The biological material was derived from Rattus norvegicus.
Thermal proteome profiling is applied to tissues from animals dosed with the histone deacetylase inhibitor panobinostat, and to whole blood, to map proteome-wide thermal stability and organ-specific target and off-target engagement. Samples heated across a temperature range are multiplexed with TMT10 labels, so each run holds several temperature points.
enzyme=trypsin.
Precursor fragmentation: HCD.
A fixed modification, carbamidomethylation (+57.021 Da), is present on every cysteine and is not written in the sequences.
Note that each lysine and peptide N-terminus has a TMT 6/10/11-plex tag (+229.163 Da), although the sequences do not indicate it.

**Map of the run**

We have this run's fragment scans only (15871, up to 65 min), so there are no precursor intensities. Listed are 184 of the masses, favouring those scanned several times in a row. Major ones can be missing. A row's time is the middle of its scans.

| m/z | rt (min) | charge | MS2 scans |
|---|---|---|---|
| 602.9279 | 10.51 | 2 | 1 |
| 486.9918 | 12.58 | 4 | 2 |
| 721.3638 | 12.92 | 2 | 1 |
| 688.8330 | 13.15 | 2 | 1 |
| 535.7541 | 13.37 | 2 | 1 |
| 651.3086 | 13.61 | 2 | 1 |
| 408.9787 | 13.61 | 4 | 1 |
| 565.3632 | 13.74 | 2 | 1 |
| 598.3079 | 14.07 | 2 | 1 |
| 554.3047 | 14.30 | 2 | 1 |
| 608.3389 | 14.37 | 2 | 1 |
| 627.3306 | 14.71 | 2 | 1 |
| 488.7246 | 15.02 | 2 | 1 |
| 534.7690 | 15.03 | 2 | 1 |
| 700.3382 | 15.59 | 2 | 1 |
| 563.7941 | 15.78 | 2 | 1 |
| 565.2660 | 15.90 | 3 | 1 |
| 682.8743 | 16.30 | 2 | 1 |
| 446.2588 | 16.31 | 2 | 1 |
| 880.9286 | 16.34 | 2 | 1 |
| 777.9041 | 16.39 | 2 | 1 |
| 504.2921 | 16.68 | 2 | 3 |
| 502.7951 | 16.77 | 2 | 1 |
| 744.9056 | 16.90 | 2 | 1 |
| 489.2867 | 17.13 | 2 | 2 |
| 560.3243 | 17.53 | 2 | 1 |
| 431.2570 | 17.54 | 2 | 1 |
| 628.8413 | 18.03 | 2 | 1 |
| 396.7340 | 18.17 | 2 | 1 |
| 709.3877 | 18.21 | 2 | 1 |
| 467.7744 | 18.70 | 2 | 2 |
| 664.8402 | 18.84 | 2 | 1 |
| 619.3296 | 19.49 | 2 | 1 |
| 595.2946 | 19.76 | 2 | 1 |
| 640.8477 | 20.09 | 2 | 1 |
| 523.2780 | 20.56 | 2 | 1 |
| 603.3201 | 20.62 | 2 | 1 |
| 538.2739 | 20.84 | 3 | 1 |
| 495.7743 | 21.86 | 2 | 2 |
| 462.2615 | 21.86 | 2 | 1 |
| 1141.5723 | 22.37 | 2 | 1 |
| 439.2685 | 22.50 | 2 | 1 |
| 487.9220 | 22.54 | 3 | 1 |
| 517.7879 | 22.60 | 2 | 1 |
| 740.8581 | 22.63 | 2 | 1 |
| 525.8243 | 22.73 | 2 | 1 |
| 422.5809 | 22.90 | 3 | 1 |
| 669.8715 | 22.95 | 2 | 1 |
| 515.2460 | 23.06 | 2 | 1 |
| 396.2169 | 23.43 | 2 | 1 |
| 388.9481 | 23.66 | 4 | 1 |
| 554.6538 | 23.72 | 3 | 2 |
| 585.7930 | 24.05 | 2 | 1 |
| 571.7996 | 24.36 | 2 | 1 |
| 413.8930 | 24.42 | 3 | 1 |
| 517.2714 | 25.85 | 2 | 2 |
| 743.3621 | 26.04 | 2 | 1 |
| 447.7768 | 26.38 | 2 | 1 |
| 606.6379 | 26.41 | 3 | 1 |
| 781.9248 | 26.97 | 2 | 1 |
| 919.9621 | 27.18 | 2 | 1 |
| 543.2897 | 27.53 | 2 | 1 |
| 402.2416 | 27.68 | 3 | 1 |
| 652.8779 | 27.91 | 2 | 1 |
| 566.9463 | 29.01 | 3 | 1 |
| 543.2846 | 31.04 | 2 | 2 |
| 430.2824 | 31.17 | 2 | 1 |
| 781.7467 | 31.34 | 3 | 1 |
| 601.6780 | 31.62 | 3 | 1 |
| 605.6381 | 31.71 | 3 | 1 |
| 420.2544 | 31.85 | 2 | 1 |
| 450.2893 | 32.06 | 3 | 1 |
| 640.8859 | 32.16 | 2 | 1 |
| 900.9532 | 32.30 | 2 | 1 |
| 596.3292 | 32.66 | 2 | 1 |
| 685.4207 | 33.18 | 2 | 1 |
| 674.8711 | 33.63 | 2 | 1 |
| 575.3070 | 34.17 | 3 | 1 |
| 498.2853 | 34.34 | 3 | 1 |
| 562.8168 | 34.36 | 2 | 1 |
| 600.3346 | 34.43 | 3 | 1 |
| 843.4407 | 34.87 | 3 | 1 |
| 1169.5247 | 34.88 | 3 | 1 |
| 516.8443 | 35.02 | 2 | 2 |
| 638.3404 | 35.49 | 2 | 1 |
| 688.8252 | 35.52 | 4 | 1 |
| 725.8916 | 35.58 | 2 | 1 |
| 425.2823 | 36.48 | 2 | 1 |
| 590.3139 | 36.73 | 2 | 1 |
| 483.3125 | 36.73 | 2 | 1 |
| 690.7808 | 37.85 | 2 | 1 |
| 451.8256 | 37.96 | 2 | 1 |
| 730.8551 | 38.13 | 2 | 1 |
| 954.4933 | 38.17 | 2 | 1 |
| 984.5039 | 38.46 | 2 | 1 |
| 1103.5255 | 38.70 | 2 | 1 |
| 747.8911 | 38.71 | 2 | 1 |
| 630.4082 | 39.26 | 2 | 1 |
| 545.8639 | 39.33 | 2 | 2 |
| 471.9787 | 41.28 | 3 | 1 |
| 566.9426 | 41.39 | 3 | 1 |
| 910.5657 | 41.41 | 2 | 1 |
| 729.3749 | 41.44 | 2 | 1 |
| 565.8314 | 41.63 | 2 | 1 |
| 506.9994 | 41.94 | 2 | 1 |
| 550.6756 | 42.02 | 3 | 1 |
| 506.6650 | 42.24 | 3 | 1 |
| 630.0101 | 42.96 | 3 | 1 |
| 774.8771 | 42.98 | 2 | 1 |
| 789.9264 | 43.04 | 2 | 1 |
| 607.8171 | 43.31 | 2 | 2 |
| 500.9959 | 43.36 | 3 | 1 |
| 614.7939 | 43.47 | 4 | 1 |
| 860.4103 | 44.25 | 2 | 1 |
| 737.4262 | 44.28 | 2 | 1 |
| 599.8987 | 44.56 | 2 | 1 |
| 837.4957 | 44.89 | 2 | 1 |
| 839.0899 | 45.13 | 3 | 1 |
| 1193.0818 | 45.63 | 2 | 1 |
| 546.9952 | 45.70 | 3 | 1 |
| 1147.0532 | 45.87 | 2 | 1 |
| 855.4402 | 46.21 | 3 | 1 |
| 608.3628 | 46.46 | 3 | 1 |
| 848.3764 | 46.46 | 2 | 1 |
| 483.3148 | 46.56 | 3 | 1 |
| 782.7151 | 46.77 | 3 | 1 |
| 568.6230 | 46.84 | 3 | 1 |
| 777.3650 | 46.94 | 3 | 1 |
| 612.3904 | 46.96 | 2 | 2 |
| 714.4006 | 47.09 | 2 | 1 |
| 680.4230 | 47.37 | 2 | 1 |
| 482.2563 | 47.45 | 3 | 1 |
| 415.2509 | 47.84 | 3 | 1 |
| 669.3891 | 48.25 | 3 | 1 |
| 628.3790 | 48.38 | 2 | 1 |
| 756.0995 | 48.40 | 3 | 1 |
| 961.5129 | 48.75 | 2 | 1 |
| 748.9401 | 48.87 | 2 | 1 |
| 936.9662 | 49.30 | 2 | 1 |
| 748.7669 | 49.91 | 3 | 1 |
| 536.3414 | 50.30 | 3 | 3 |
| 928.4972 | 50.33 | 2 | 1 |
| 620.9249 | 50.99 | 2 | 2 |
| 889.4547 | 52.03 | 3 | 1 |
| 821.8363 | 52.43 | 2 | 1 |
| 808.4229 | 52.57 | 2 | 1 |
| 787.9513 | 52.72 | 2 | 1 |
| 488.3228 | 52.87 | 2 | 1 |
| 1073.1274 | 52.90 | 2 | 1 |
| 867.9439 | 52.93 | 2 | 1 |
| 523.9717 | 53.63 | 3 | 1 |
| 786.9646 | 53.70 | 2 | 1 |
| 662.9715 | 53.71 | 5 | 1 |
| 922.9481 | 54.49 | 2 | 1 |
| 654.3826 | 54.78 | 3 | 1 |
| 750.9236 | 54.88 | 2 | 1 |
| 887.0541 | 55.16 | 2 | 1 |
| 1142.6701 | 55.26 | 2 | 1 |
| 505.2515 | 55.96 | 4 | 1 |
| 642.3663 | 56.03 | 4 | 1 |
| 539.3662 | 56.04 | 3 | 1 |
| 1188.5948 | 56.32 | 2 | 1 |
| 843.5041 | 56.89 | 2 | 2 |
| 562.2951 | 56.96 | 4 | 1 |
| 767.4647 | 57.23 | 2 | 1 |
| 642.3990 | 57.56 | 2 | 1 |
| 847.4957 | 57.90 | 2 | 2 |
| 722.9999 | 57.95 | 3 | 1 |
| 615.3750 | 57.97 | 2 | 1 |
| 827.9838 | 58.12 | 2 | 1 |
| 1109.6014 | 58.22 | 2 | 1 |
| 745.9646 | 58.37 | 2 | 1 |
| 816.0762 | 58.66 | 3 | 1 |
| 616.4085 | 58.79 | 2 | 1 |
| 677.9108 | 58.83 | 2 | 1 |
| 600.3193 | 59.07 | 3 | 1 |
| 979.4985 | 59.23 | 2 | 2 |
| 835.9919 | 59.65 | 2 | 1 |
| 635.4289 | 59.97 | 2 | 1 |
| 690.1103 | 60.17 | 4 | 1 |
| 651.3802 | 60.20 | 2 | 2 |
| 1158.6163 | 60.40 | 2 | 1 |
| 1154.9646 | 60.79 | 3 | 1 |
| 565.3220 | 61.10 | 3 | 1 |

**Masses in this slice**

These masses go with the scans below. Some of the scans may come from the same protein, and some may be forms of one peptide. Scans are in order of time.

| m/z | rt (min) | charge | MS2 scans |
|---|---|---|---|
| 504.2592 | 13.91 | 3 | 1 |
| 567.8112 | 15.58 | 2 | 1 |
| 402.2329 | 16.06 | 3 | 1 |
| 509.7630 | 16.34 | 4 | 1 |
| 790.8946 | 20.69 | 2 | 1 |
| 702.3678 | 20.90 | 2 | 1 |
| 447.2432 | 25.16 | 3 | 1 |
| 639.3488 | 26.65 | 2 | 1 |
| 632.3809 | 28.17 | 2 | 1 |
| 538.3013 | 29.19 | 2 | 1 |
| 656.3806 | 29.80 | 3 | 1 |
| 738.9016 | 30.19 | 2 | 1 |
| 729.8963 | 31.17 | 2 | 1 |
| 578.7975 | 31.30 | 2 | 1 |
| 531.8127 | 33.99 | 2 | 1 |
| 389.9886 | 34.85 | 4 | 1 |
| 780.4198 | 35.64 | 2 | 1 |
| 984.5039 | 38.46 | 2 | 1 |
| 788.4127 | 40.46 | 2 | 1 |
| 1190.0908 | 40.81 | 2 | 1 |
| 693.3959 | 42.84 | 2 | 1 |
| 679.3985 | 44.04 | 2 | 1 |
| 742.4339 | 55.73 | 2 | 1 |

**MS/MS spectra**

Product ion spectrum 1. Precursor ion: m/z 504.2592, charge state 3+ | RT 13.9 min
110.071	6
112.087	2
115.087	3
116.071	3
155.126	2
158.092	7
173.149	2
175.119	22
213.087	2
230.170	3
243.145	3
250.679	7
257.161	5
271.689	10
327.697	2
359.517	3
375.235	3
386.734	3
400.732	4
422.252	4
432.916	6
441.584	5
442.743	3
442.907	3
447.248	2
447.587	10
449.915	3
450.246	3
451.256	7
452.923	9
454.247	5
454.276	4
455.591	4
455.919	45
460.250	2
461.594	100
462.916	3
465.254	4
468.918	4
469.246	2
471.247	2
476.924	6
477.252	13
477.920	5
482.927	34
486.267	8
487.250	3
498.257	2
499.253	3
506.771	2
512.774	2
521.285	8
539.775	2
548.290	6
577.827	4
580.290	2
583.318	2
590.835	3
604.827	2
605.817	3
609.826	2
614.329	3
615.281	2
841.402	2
Fragment assignments: y1 +R (175.119) | b2²⁺ +RR (271.689) | b4²⁺ +EE (400.732) | b5²⁺ +E (465.254) | y1-NH3 (158.092) | b3-NH3²⁺ (327.697) | prec-CH4SO³⁺ (482.927) | prec-H2O³⁺ (498.257) | imm. R-NH3 (112.087) | intact tag (230.170)
Call: RREEEM[Oxidation]M[Oxidation]IR
Probability: 90%

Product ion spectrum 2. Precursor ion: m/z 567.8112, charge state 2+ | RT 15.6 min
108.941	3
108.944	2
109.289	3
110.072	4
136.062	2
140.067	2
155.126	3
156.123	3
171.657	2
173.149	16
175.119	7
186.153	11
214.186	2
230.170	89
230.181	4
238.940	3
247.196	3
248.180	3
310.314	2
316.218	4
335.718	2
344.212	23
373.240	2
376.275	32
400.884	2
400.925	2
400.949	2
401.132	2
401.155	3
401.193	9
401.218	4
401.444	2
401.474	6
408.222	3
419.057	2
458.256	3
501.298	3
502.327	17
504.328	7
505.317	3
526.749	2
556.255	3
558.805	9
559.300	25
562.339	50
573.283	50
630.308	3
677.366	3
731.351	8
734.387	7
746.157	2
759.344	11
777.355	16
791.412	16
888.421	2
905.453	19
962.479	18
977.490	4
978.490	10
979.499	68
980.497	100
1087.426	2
Fragment assignments: y1 +K (376.275) | y2 +E (505.317) | y3 +G (562.339) | y4 +D (677.366) | y5 +G (734.387) | y6 +G (791.412) | b1 +N (344.212) | b3 +GG (458.256) | b4 +D (573.283) | b5 +G (630.308) | b6 +E (759.344) | b4-NH3 (556.255) | a1 (316.218) | a2 (373.240) | a6 (731.351) | prec-H2O²⁺ (558.805) | prec-NH3²⁺ (559.300) | intact tag (230.170)
Call: NGGDGEK
Probability: 99%

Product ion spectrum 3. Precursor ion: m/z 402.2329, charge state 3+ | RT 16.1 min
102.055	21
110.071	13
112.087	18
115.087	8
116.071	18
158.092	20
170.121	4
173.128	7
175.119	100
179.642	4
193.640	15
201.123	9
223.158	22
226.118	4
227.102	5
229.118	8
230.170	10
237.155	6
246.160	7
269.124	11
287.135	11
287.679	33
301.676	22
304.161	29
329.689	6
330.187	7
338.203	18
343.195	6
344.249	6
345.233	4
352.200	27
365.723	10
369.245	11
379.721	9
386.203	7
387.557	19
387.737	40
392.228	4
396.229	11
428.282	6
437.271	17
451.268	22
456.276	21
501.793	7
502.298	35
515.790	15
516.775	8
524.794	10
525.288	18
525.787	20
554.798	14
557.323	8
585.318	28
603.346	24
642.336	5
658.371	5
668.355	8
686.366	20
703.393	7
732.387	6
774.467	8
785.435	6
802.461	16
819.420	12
Fragment assignments: y1 +R (175.119) | y2 +E (304.161) | y4 +VV (502.298) | y5 +T (603.346) | y6 +E (732.387) | y7 +S (819.420) | b1²⁺ +R (193.640) | b2²⁺ +S (237.155) | b3²⁺ +E (301.676) | b4 +T (703.393) | b4²⁺ (352.200) | b5 +V (802.461) | b6²⁺ +V (451.268) | b7²⁺ +E (515.790) | y1-NH3 (158.092) | y2-NH3 (287.135) | y3-NH3 (386.203) | b2-NH3 (456.276) | b3-NH3 (585.318) | b4-NH3 (686.366) | b4-H2O²⁺ (343.195) | b5-NH3 (785.435) | a5 (774.467) | prec-H2O³⁺ (396.229) | int(TV-CO) (173.128) | int(TV) (201.123) | int(VE) (229.118) | imm. E (102.055) | imm. R-NH3 (112.087) | intact tag (230.170)
Call: RSETVVER
Probability: 99%

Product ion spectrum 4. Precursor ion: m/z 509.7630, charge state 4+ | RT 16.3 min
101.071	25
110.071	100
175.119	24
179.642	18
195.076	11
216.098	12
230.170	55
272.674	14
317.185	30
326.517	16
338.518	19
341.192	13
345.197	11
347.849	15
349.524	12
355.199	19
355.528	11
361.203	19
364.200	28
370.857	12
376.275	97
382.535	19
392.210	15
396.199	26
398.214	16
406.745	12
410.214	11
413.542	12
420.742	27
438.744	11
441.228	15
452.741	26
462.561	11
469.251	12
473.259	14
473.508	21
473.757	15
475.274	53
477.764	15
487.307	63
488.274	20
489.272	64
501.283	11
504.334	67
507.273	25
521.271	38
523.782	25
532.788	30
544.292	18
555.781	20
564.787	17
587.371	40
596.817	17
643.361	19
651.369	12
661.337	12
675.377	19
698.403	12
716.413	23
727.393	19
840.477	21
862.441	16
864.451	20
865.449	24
Fragment assignments: y1 +K (376.275) | y2 +Q (504.334) | y3 +M[Oxidation] (651.369) | b4²⁺ (396.199) | b5²⁺ +L (452.741) | b6²⁺ +H (521.271) | b6³⁺ (347.849) | b7²⁺ +S (564.787) | b9³⁺ +QE (462.561) | y2-NH3 (487.307) | y3-CH4SO (587.371) | y4-CH4SO (716.413) | b4-CH4SO (727.393) | b5-CH4SO (840.477) | b7-H2O²⁺ (555.781) | imm. Q (101.071) | imm. H (110.071) | intact tag (230.170)
Call: RM[Oxidation]EELHSQEM[Oxidation]QK
Probability: 99%

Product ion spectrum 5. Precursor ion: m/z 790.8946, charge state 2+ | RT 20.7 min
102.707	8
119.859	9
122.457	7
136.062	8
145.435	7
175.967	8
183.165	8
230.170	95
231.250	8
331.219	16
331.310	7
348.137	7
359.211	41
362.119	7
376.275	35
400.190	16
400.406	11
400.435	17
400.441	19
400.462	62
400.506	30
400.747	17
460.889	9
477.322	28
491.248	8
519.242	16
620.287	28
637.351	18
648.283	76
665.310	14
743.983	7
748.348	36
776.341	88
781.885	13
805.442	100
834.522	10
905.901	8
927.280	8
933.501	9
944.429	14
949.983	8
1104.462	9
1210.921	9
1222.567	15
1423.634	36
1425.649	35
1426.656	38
Fragment assignments: y1 +K (376.275) | y2 +T (477.322) | y3 +C (637.351) | y5 +PA (805.442) | y6 +Q (933.501) | y8 +CE (1222.567) | b1 +E (359.211) | b2 +C (519.242) | b3 +E (648.283) | b4 +Q (776.341) | b6 +PA (944.429) | b7 +C (1104.462) | a1 (331.219) | a2 (491.248) | a3 (620.287) | a4 (748.348) | prec-H2O²⁺ (781.885) | intact tag (230.170)
Call: ECEQPACTK
Probability: 99%

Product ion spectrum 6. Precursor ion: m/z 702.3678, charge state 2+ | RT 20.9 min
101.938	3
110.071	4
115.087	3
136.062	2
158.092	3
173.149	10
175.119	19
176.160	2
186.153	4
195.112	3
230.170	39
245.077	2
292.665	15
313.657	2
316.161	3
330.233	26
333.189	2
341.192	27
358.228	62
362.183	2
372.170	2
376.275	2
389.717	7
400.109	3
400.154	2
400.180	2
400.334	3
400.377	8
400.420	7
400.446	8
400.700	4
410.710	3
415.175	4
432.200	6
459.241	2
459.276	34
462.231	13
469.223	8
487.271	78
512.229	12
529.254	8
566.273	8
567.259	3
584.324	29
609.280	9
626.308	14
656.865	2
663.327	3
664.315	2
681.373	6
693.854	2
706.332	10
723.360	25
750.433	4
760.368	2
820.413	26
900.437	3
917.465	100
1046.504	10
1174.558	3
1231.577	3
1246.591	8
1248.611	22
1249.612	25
Fragment assignments: y1 +R (175.119) | y3 +PC (432.200) | y4 +P (529.254) | y5 +P (626.308) | y5²⁺ (313.657) | y6 +P (723.360) | y6²⁺ (362.183) | y7 +P (820.413) | y7²⁺ (410.710) | y8 +P (917.465) | y9 +E (1046.504) | b1 +Q (358.228) | b2 +E (487.271) | b3 +P (584.324) | b4 +P (681.373) | y1-NH3 (158.092) | y3-NH3 (415.175) | y4-NH3 (512.229) | y5-NH3 (609.280) | y6-NH3 (706.332) | y8-NH3 (900.437) | a1 (330.233) | a2 (459.276) | prec-NH3²⁺ (693.854) | int(PP) (195.112) | intact tag (230.170)
Call: QEPPPPPPCR
Probability: 99%

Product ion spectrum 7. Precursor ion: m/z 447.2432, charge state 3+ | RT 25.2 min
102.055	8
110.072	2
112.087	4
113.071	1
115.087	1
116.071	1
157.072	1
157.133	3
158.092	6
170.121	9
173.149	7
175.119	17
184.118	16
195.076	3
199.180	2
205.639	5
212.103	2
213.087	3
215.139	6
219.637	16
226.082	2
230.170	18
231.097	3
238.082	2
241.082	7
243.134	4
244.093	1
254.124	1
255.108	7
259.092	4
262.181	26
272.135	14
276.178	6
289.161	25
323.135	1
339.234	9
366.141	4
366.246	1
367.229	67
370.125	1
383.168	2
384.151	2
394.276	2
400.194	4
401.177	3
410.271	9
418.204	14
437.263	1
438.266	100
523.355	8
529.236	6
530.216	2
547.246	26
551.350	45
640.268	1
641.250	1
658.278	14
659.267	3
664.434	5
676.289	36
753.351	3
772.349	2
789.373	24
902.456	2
Fragment assignments: y1 +R (175.119) | y2 +N (289.161) | y3 +E (418.204) | y4 +E (547.246) | y5 +E (676.289) | y6 +L (789.373) | y7 +L (902.456) | b1 +H (367.229) | b1²⁺ (184.118) | b2 +A (438.266) | b2²⁺ (219.637) | b3 +L (551.350) | b3²⁺ (276.178) | b4 +L (664.434) | y1-NH3 (158.092) | y2-NH3 (272.135) | y3-H2O (400.194) | y3-NH3 (401.177) | y4-H2O (529.236) | y4-NH3 (530.216) | y5-H2O (658.278) | y5-NH3 (659.267) | y6-NH3 (772.349) | a1 (339.234) | a2 (410.271) | a3 (523.355) | int(LE-CO) (215.139) | int(EN-H2O) (226.082) | int(EE-CO) (231.097) | int(EE-H2O) (241.082) | int(LE) (243.134) | int(EN) (244.093) | int(EE) (259.092) | imm. E (102.055) | imm. H (110.072) | imm. R-NH3 (112.087) | intact tag (230.170)
Call: HALLEEENR
Probability: 99%

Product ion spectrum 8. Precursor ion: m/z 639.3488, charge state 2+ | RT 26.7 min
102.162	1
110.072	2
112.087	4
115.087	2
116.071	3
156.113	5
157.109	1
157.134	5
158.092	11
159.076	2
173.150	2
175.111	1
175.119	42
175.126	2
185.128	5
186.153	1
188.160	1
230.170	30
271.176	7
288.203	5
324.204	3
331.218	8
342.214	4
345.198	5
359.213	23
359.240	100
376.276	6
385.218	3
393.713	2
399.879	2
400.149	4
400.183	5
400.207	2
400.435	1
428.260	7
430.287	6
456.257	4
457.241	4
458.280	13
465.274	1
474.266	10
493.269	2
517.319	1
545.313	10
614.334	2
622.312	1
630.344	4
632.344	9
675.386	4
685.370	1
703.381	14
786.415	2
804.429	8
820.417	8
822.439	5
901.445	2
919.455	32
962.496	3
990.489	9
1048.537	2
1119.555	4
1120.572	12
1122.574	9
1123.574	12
Fragment assignments: y1 +R (175.119) | y2 +L (288.203) | y3 +A (359.240) | y4 +N[Deamidated] (474.266) | y8 (820.417) | b1 +E (359.213) | b2 +V (458.280) | b3 +S (545.313) | b4 +S (632.344) | b5 +A (703.381) | b6 +T (804.429) | b7 +N[Deamidated] (919.455) | b8 +A (990.489) | y1-H2O (157.109) | y1-NH3 (158.092) | y2-NH3 (271.176) | y3-NH3 (342.214) | y4-H2O (456.257) | y4-NH3 (457.241) | b4-H2O (614.334) | b5-H2O (685.370) | b6-H2O (786.415) | b7-H2O (901.445) | a1 (331.218) | a2 (430.287) | a3 (517.319) | a5 (675.386) | a8 (962.496) | prec-H2O²⁺ (630.344) | int(AL-CO) (157.134) | int(SA) (159.076) | int(AL) (185.128) | imm. R-NH3 (112.087) | intact tag (230.170)
Call: EVSSATN[Deamidated]ALR
Probability: 99%

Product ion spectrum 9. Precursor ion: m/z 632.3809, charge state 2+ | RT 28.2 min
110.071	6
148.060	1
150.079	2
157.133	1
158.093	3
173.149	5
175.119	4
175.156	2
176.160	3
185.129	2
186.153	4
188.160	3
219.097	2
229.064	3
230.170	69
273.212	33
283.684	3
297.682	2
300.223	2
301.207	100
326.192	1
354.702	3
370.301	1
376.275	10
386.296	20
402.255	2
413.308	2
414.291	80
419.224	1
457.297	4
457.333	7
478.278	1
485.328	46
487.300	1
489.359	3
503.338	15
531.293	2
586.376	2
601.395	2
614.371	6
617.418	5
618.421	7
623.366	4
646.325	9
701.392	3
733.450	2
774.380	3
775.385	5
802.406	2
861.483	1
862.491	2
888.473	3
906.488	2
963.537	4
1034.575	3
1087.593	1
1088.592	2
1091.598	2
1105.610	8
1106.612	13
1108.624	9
Fragment assignments: no ion series assigned
Call: unidentified

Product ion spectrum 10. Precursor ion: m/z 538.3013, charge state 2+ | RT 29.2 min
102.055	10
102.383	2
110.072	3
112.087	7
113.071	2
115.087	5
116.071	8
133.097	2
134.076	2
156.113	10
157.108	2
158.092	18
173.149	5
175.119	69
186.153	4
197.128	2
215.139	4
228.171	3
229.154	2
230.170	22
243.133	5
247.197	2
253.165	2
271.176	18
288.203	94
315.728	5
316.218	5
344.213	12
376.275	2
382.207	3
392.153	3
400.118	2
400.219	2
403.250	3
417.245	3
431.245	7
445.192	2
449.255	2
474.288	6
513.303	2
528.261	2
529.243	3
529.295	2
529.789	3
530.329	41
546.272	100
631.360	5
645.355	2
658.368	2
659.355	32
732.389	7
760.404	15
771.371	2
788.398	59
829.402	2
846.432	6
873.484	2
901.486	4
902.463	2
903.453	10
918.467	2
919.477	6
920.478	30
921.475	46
Fragment assignments: y1 +R (175.119) | y2 +L (288.203) | y3 +E (417.245) | y4 +I (530.329) | y5 +D (645.355) | y6 +S (732.389) | b1 +N (344.213) | b2 +S (431.245) | b3 +D (546.272) | b4 +I (659.355) | b5 +E (788.398) | b6 +L (901.486) | y1-H2O (157.108) | y1-NH3 (158.092) | y2-NH3 (271.176) | y3-NH3 (400.219) | y4-NH3 (513.303) | b3-H2O (528.261) | b3-NH3 (529.243) | b5-NH3 (771.371) | a1 (316.218) | a2 (403.250) | a4 (631.360) | a5 (760.404) | a6 (873.484) | prec-H2O²⁺ (529.295) | prec-NH3²⁺ (529.789) | int(IE-CO) (215.139) | int(IE) (243.133) | int(SDIE) (445.192) | imm. E (102.055) | imm. R-NH3 (112.087) | intact tag (230.170)
Call: NSDIELR
Probability: 99%

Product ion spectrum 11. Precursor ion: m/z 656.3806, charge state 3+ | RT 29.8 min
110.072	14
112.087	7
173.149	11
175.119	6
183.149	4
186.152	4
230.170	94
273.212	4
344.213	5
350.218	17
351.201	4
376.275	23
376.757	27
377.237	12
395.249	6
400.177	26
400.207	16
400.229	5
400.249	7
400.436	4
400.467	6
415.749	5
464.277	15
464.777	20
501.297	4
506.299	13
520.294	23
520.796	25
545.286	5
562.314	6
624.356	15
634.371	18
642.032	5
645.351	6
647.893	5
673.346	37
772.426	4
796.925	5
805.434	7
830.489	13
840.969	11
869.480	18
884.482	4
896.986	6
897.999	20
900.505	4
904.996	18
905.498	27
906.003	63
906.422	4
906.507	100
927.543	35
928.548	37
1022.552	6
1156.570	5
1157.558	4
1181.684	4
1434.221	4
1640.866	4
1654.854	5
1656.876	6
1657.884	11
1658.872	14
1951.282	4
Fragment assignments: y1 +K (376.275) | y4 +GSN (634.371) | y6 +PV (830.489) | y6²⁺ (415.749) | y7 +P (927.543) | y7²⁺ (464.277) | b2 +GG (344.213) | b5 +GGS (545.286) | b6 +Q (673.346) | b9²⁺ +PLR (520.294) | b9-NH3 (1022.552) | a6 (645.351) | imm. R-NH3 (112.087) | intact tag (230.170) | y7²⁺ isotope (464.777) | b9²⁺ isotope (520.796) | y7 isotope (928.548)
Call: GGGGSQPLRPPVGSNK selected as M+1
Probability: 90%

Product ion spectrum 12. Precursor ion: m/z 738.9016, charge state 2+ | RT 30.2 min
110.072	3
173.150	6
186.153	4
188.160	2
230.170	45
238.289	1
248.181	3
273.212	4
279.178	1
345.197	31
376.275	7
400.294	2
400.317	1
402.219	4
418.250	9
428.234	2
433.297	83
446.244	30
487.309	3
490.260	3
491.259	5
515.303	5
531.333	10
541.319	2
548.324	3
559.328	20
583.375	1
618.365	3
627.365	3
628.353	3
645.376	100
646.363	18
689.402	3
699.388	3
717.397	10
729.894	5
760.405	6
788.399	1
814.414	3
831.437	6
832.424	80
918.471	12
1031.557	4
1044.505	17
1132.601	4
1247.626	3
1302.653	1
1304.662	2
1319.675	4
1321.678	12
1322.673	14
Fragment assignments: y1 +K (376.275) | y2 +G (433.297) | y3 +D (548.324) | y4 +P (645.376) | y5 +D (760.405) | y6 +A (831.437) | y7 +S (918.471) | y8 +I (1031.557) | y9 +T (1132.601) | b1 +D (345.197) | b2 +T (446.244) | b3 +I (559.328) | b4 +S (646.363) | b5 +A (717.397) | b6 +D (832.424) | b8 +PD (1044.505) | y4-H2O (627.365) | b2-H2O (428.234) | b3-H2O (541.319) | b4-H2O (628.353) | b5-H2O (699.388) | b6-H2O (814.414) | a2 (418.250) | a3 (531.333) | a4 (618.365) | a5 (689.402) | prec-H2O²⁺ (729.894) | intact tag (230.170)
Call: DTISADPDGK
Probability: 99%

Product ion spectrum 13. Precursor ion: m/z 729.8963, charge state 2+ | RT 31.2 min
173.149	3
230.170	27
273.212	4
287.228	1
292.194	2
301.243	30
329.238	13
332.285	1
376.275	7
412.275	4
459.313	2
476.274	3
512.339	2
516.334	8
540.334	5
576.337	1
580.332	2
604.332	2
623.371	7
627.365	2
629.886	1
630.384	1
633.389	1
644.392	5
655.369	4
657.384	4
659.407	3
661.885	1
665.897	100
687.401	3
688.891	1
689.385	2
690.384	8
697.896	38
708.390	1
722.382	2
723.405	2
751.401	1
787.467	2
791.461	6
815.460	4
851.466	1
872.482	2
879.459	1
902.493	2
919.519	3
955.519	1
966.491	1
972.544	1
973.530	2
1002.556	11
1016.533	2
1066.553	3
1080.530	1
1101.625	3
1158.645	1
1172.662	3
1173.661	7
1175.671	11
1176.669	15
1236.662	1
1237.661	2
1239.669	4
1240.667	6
Fragment assignments: y1 +K (376.275) | y3 +GM[Oxidation] (580.332) | y4 +Q (708.390) | b1 +V (329.238) | b2 +M[Oxidation] (476.274) | b3 +Q (604.332) | b4 +F (751.401) | b5 +Q (879.459) | y2-CH4SO (459.313) | y3-CH4SO (516.334) | y4-CH4SO (644.392) | y4-H2O (690.384) | y5-CH4SO (791.461) | y6-CH4SO (919.519) | y6-NH3 (966.491) | y7-CH4SO (1066.553) | b2-CH4SO (412.275) | b3-CH4SO (540.334) | b4-CH4SO (687.401) | b5-CH4SO (815.460) | b6-CH4SO (872.482) | a1 (301.243) | a3 (576.337) | a4 (723.405) | a5 (851.466) | prec-CH4SO²⁺ (697.896) | intact tag (230.170)
Call: VM[Oxidation]QFQGM[Oxidation]K
Probability: 99%

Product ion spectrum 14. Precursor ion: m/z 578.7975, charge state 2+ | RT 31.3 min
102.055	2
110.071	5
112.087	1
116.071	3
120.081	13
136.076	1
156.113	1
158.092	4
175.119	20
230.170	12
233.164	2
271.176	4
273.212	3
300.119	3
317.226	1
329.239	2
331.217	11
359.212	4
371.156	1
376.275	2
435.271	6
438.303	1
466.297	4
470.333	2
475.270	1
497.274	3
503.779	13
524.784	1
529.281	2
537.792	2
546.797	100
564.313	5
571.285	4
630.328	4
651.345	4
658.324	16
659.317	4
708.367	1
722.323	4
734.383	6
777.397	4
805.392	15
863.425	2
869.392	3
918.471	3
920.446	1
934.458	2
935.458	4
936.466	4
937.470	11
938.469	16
Fragment assignments: y1 +R (175.119) | y3 +FI (435.271) | y4 +E (564.313) | y5 +S (651.345) | b1 +E (359.212) | b4 +M[Oxidation]SE (722.323) | b5 +F (869.392) | y1-NH3 (158.092) | y2-NH3 (271.176) | y6-CH4SO (734.383) | b3-CH4SO (529.281) | b4-CH4SO (658.324) | b5-CH4SO (805.392) | b6-CH4SO (918.471) | a1 (331.217) | prec-CH4SO²⁺ (546.797) | imm. E (102.055) | imm. R-NH3 (112.087) | imm. F (120.081) | intact tag (230.170)
Call: EM[Oxidation]SEFIR
Probability: 99%

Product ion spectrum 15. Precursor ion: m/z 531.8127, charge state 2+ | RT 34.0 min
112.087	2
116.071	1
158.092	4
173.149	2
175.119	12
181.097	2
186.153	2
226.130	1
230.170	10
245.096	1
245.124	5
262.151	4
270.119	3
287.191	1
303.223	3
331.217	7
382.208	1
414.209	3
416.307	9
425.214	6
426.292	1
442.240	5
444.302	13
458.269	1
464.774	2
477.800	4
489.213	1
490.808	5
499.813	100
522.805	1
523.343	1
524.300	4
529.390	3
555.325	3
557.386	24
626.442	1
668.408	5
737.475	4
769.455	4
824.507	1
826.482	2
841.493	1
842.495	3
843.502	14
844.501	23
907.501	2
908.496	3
Fragment assignments: y1 +R (175.119) | y2 +S (262.151) | b1 +T (331.217) | b2 +I (444.302) | b3 +L (557.386) | y1-NH3 (158.092) | y2-NH3 (245.124) | y4-CH4SO (442.240) | y4-NH3 (489.213) | y5-CH4SO (555.325) | y6-CH4SO (668.408) | b2-H2O (426.292) | b5-CH4SO (737.475) | b6-CH4SO (824.507) | a1 (303.223) | a2 (416.307) | a3 (529.390) | prec-CH4SO²⁺ (499.813) | prec-H2O²⁺ (522.805) | imm. R-NH3 (112.087) | intact tag (230.170)
Call: TILPM[Oxidation]SR
Probability: 99%

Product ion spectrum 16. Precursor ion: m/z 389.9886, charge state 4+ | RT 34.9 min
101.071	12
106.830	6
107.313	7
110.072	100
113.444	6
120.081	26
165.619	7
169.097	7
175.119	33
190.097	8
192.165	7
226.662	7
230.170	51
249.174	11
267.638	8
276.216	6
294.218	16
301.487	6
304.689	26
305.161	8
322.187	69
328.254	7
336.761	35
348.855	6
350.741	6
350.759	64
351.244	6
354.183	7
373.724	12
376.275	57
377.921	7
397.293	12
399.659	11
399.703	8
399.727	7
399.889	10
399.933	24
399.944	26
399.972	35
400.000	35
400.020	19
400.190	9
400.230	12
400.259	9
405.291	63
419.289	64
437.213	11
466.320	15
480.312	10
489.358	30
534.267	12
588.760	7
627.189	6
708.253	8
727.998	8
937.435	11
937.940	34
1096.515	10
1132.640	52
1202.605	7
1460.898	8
Fragment assignments: y1 +R (175.119) | y2 +F (322.187) | y3 +D (437.213) | y4 +P (534.267) | y4²⁺ (267.638) | b1²⁺ +K (294.218) | b2²⁺ +I (350.759) | b3²⁺ +H (419.289) | y2-NH3 (305.161) | imm. H (110.072) | imm. F (120.081) | intact tag (230.170)
Call: KIHVSPDFR
Probability: 98%

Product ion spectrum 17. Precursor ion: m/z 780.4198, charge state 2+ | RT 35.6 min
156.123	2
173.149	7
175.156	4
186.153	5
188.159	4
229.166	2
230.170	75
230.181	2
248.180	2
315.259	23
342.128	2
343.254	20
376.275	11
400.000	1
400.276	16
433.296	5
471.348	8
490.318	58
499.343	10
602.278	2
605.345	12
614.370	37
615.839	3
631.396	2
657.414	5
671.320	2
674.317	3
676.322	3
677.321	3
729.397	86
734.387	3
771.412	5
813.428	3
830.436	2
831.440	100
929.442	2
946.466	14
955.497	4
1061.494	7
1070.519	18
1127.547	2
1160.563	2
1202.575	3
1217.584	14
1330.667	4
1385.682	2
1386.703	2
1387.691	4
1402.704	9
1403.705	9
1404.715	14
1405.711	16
Fragment assignments: y1 +K (376.275) | y2 +G (433.296) | y3 +G (490.318) | y4 +D (605.345) | y5 +E (734.387) | y6 +P (831.440) | y7 +D (946.466) | y8 +D (1061.494) | y9 +V (1160.563) | y10 +G (1217.584) | b1 +I (343.254) | b2 +G (400.276) | b3 +V (499.343) | b4 +D (614.370) | b5 +D (729.397) | b7 +PE (955.497) | b8 +D (1070.519) | b9 +G (1127.547) | y6-H2O (813.428) | y7-NH3 (929.442) | a1 (315.259) | a3 (471.348) | prec-H2O²⁺ (771.412) | int(DPE) (342.128) | intact tag (230.170)
Call: IGVDDPEDGGK
Probability: 99%

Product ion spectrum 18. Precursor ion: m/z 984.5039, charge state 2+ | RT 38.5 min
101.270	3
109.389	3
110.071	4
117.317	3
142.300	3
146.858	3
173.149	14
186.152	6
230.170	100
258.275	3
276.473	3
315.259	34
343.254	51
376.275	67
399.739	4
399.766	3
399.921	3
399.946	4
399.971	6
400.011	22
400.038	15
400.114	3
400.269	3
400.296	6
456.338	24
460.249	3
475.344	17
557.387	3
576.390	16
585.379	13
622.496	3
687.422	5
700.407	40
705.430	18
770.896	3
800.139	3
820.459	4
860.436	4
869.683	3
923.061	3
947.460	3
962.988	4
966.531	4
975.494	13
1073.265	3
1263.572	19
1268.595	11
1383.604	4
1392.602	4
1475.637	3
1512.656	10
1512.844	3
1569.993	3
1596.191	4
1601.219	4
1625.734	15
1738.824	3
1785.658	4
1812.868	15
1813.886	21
Fragment assignments: y1 +K (376.275) | y2 +V (475.344) | y3 +T (576.390) | y4 +E (705.430) | y5 +D (820.459) | y9 (1268.595) | y10 +D (1383.604) | y11 +E (1512.656) | y12 +I (1625.734) | b1 +I (343.254) | b2 +I (456.338) | b3 +E (585.379) | b4 +D (700.407) | b5 +C (860.436) | b6 +S (947.460) | b9 +NSD (1263.572) | b10 +E (1392.602) | y4-H2O (687.422) | b11-H2O (1475.637) | a1 (315.259) | a3 (557.387) | prec-H2O²⁺ (975.494) | intact tag (230.170)
Call: IIEDCSNSDETVK
Probability: 99%

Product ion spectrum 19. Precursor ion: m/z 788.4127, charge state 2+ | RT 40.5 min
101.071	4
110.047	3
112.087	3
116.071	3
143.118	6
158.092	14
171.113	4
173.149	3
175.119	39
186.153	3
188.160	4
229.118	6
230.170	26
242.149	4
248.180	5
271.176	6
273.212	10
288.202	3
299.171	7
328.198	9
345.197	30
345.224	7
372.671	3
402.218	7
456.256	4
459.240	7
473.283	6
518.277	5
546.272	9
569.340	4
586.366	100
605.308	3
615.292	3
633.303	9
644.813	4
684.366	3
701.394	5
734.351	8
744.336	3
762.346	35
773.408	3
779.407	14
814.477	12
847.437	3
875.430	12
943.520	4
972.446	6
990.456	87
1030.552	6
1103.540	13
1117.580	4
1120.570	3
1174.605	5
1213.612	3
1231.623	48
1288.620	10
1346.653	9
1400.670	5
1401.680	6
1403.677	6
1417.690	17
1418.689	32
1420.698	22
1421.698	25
Fragment assignments: y1 +R (175.119) | y2 +I (288.202) | y3 +G (345.224) | y4 +Q (473.283) | y5 +L (586.366) | y6 +D (701.394) | y7 +L (814.477) | y8 +E (943.520) | y9 +S (1030.552) | y10 +S (1117.580) | y11 +G (1174.605) | b1 +N[Deamidated] (345.197) | b2 +G (402.218) | b3 +G (459.240) | b4 +S (546.272) | b5 +S (633.303) | b6 +E (762.346) | b7 +L (875.430) | b8 +D (990.456) | b9 +L (1103.540) | b11 +QG (1288.620) | y1-NH3 (158.092) | y2-NH3 (271.176) | y3-NH3 (328.198) | y4-NH3 (456.256) | y5-NH3 (569.340) | y6-NH3 (684.366) | b5-H2O (615.292) | b6-H2O (744.336) | b8-H2O (972.446) | a4 (518.277) | a5 (605.308) | a6 (734.351) | a7 (847.437) | prec-H2O²⁺ (779.407) | int(GI-CO) (143.118) | int(GI) (171.113) | int(LD) (229.118) | int(LQ) (242.149) | int(LQG) (299.171) | imm. Q (101.071) | imm. R-NH3 (112.087) | intact tag (230.170)
Call: N[Deamidated]GGSSELDLQGIR
Probability: 99%

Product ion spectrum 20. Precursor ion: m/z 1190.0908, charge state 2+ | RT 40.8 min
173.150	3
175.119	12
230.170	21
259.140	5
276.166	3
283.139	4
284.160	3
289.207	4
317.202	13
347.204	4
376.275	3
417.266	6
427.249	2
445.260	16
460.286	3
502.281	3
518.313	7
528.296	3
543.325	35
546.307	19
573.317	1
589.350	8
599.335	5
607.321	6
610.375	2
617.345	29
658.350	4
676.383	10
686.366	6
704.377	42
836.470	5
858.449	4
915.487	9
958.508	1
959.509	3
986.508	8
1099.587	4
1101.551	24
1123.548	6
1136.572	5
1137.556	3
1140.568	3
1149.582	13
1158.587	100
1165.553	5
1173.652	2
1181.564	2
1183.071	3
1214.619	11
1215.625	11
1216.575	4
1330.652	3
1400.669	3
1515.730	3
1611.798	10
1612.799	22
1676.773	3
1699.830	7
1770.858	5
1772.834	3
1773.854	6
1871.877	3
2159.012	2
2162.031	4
Fragment assignments: y1 +R (175.119) | y2 +T (276.166) | y3 +A (347.204) | y4 +L (460.286) | y5 +M[Oxidation] (607.321) | y11 (1165.553) | b1 +S (317.202) | b2 +Q (445.260) | b3 +T (546.307) | b4 +A (617.345) | b5 +S (704.377) | b7 +PG (858.449) | b8 +Q (986.508) | b9 +I (1099.587) | b10 +N[Deamidated] (1214.619) | b16 (1772.834) | y2-NH3 (259.140) | y5-CH4SO (543.325) | y6-CH4SO (658.350) | y9-CH4SO (915.487) | y11-CH4SO (1101.551) | y12-CH4SO (1216.575) | y16-CH4SO (1611.798) | b2-H2O (427.249) | b3-H2O (528.296) | b4-H2O (599.335) | b5-H2O (686.366) | a1 (289.207) | a2 (417.266) | a3 (518.313) | a4 (589.350) | a5 (676.383) | a8 (958.508) | prec-NH3²⁺ (1181.564) | int(PGQ) (283.139) | intact tag (230.170) | b10 isotope (1215.625)
Call: SQTASPGQIN[Deamidated]GEGSLDM[Oxidation]LATR
Probability: 99%

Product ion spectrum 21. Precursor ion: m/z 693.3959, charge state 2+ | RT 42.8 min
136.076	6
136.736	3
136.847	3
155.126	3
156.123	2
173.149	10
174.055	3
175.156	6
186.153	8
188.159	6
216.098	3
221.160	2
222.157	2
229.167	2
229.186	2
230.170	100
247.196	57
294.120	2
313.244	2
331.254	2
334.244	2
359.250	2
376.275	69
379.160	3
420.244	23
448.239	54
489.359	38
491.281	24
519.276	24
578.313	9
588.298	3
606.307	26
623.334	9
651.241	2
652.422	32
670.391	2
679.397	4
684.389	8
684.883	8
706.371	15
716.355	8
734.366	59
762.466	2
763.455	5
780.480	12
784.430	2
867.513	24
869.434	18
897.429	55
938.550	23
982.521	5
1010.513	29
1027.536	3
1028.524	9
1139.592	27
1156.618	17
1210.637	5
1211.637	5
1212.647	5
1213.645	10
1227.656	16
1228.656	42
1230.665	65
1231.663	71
Fragment assignments: y1 +K (376.275) | y2 +L (489.359) | y3 +Y (652.422) | y4 +Q (780.480) | y5 +S (867.513) | y6 +A (938.550) | b1 +W[Dioxidation] (448.239) | b2 +A (519.276) | b3 +S (606.307) | b4 +Q (734.366) | b5 +Y (897.429) | b6 +L (1010.513) | y1-NH3 (359.250) | y4-H2O (762.466) | y4-NH3 (763.455) | b3-H2O (588.298) | b4-H2O (716.355) | a1 (420.244) | a2 (491.281) | a3 (578.313) | a4 (706.371) | a5 (869.434) | a6 (982.521) | prec-H2O²⁺ (684.389) | prec-NH3²⁺ (684.883) | int(SQ) (216.098) | int(SQY) (379.160) | imm. Y (136.076) | intact tag (230.170)
Call: W[Dioxidation]ASQYLK
Probability: 90%

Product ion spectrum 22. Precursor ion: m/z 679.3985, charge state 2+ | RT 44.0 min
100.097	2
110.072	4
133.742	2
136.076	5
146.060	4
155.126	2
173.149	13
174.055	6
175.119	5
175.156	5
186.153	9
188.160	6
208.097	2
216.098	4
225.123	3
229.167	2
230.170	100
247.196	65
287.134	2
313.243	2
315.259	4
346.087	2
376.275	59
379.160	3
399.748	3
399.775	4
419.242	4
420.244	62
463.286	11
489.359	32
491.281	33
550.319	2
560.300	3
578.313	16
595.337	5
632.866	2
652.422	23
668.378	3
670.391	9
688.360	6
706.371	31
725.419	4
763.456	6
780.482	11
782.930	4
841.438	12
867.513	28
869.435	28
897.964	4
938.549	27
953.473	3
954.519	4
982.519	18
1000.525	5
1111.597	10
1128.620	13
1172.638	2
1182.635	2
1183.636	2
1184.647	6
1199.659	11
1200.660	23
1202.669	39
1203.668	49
Against scan 21, this peptide measures about 27.99 Da lighter. The peaks in common include scan 21's y1, y2, y3, y4, y5 and y6. Shifted by that mass: scan 21's b1 to 420.244, b2 to 491.281, b3 to 578.313, b4 to 706.371, b5 to 869.435.
Fragment assignments: y1 +K (376.275) | y2 +L (489.359) | y3 +Y (652.422) | y4 +Q (780.482) | y5 +S (867.513) | y6 +A (938.549) | b1 +W[Trp->Kynurenin] (420.244) | b2 +A (491.281) | b3 +S (578.313) | b4 +Q (706.371) | b5 +Y (869.435) | b6 +L (982.519) | y4-NH3 (763.456) | b3-H2O (560.300) | b4-H2O (688.360) | a2 (463.286) | a3 (550.319) | a5 (841.438) | a6 (954.519) | prec-H2O²⁺ (670.391) | int(SQ) (216.098) | int(ASQ) (287.134) | int(SQY) (379.160) | imm. Y (136.076) | intact tag (230.170)
Call: W[Trp->Kynurenin]ASQYLK
Probability: 90%

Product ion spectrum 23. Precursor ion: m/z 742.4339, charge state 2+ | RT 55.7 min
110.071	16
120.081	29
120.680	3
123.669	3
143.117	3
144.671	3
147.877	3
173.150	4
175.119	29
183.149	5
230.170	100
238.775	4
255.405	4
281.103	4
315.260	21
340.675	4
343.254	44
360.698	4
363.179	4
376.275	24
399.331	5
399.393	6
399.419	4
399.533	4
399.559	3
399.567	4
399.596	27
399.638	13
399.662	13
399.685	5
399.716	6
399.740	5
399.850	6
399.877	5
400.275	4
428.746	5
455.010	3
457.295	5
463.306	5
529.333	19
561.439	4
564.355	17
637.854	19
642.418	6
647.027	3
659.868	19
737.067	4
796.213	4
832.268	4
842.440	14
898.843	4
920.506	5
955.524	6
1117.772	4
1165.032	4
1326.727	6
Fragment assignments: y1 +K (376.275) | y2 +S (463.306) | y3 +T (564.355) | y5 +YD (842.440) | y6 +I (955.524) | b1 +L (343.254) | b2 +W (529.333) | b3 +I (642.418) | b5 +YD (920.506) | a1 (315.260) | intact tag (230.170)
Call: LWIYDTSK
Probability: 99%

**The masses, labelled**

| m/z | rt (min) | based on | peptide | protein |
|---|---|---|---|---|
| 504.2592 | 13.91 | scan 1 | RREEEM[Oxidation]M[Oxidation]IR | Sfpq |
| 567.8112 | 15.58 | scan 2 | NGGDGEK | Usp9x |
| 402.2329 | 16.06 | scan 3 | RSETVVER | Plxnb2 |
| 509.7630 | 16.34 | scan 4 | RM[Oxidation]EELHSQEM[Oxidation]QK | Sfpq |
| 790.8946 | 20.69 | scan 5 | ECEQPACTK | RCG39181 (A6KML0) |
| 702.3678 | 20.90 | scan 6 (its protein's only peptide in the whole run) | QEPPPPPPCR | Was (rests on one peptide) |
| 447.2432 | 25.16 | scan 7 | HALLEEENR | Plxnb2 |
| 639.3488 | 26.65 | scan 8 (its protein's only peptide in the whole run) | EVSSATN[Deamidated]ALR | Snrpa (rests on one peptide) |
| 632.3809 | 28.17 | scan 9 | unknown | - |
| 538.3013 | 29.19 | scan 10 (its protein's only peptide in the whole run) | NSDIELR | Nfatc3 (or a close relative) (rests on one peptide) |
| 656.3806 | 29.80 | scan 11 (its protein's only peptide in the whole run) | GGGGSQPLRPPVGSNK selected as M+1 | Was (rests on one peptide) |
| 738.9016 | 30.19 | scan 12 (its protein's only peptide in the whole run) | DTISADPDGK | Mki67 (rests on one peptide) |
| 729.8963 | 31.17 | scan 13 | VM[Oxidation]QFQGM[Oxidation]K | Lgmn |
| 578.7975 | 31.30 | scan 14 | EM[Oxidation]SEFIR | Gas7 (or a close relative) |
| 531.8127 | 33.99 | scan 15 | TILPM[Oxidation]SR | Usp9x |
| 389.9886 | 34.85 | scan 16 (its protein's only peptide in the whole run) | KIHVSPDFR | Apaf1 (rests on one peptide) |
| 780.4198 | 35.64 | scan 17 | IGVDDPEDGGK | Lgmn |
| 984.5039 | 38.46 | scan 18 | IIEDCSNSDETVK | Usp9x |
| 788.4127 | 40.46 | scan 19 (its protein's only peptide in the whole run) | N[Deamidated]GGSSELDLQGIR | Cnpy2 (rests on one peptide) |
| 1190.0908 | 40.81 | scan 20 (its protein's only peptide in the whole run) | SQTASPGQIN[Deamidated]GEGSLDM[Oxidation]LATR | Pdlim2 (rests on one peptide) |
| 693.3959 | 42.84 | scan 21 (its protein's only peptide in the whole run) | W[Dioxidation]ASQYLK | Erp29 (rests on one peptide) |
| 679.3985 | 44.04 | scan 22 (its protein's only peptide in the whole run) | W[Trp->Kynurenin]ASQYLK | Erp29 (rests on one peptide) |
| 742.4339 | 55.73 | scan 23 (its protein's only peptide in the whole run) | LWIYDTSK | Ig-like domain-containing protein (A0A0G2K722) (rests on one peptide) |

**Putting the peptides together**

- Scans 1 and 4: 2 peptides of Splicing factor proline and glutamine rich (Sfpq, A0ABZ3NND6). These scans cover residues 561-572 and 586-594 of its 720 residues.
- Scans 2, 15 and 18: 3 peptides of ubiquitinyl hydrolase 1 (Usp9x, A0A0G2K2C7). These scans cover residues 878-884, 1893-1899 and 2294-2306 of its 2559 residues.
- Scans 3 and 7: 2 peptides of Plexin-B2 (Plxnb2, A6K7K6). These scans cover residues 1395-1402 and 1582-1590 of its 1841 residues.
- Scans 6 and 11: 2 peptides of Actin nucleation-promoting factor WAS (Was, M0RBE8). These scans cover residues 311-336 of its 504 residues.
- Scans 13 and 17: 2 peptides of Legumain (Lgmn, Q9R0J8). These scans cover residues 20-30 and 282-289 of its 435 residues.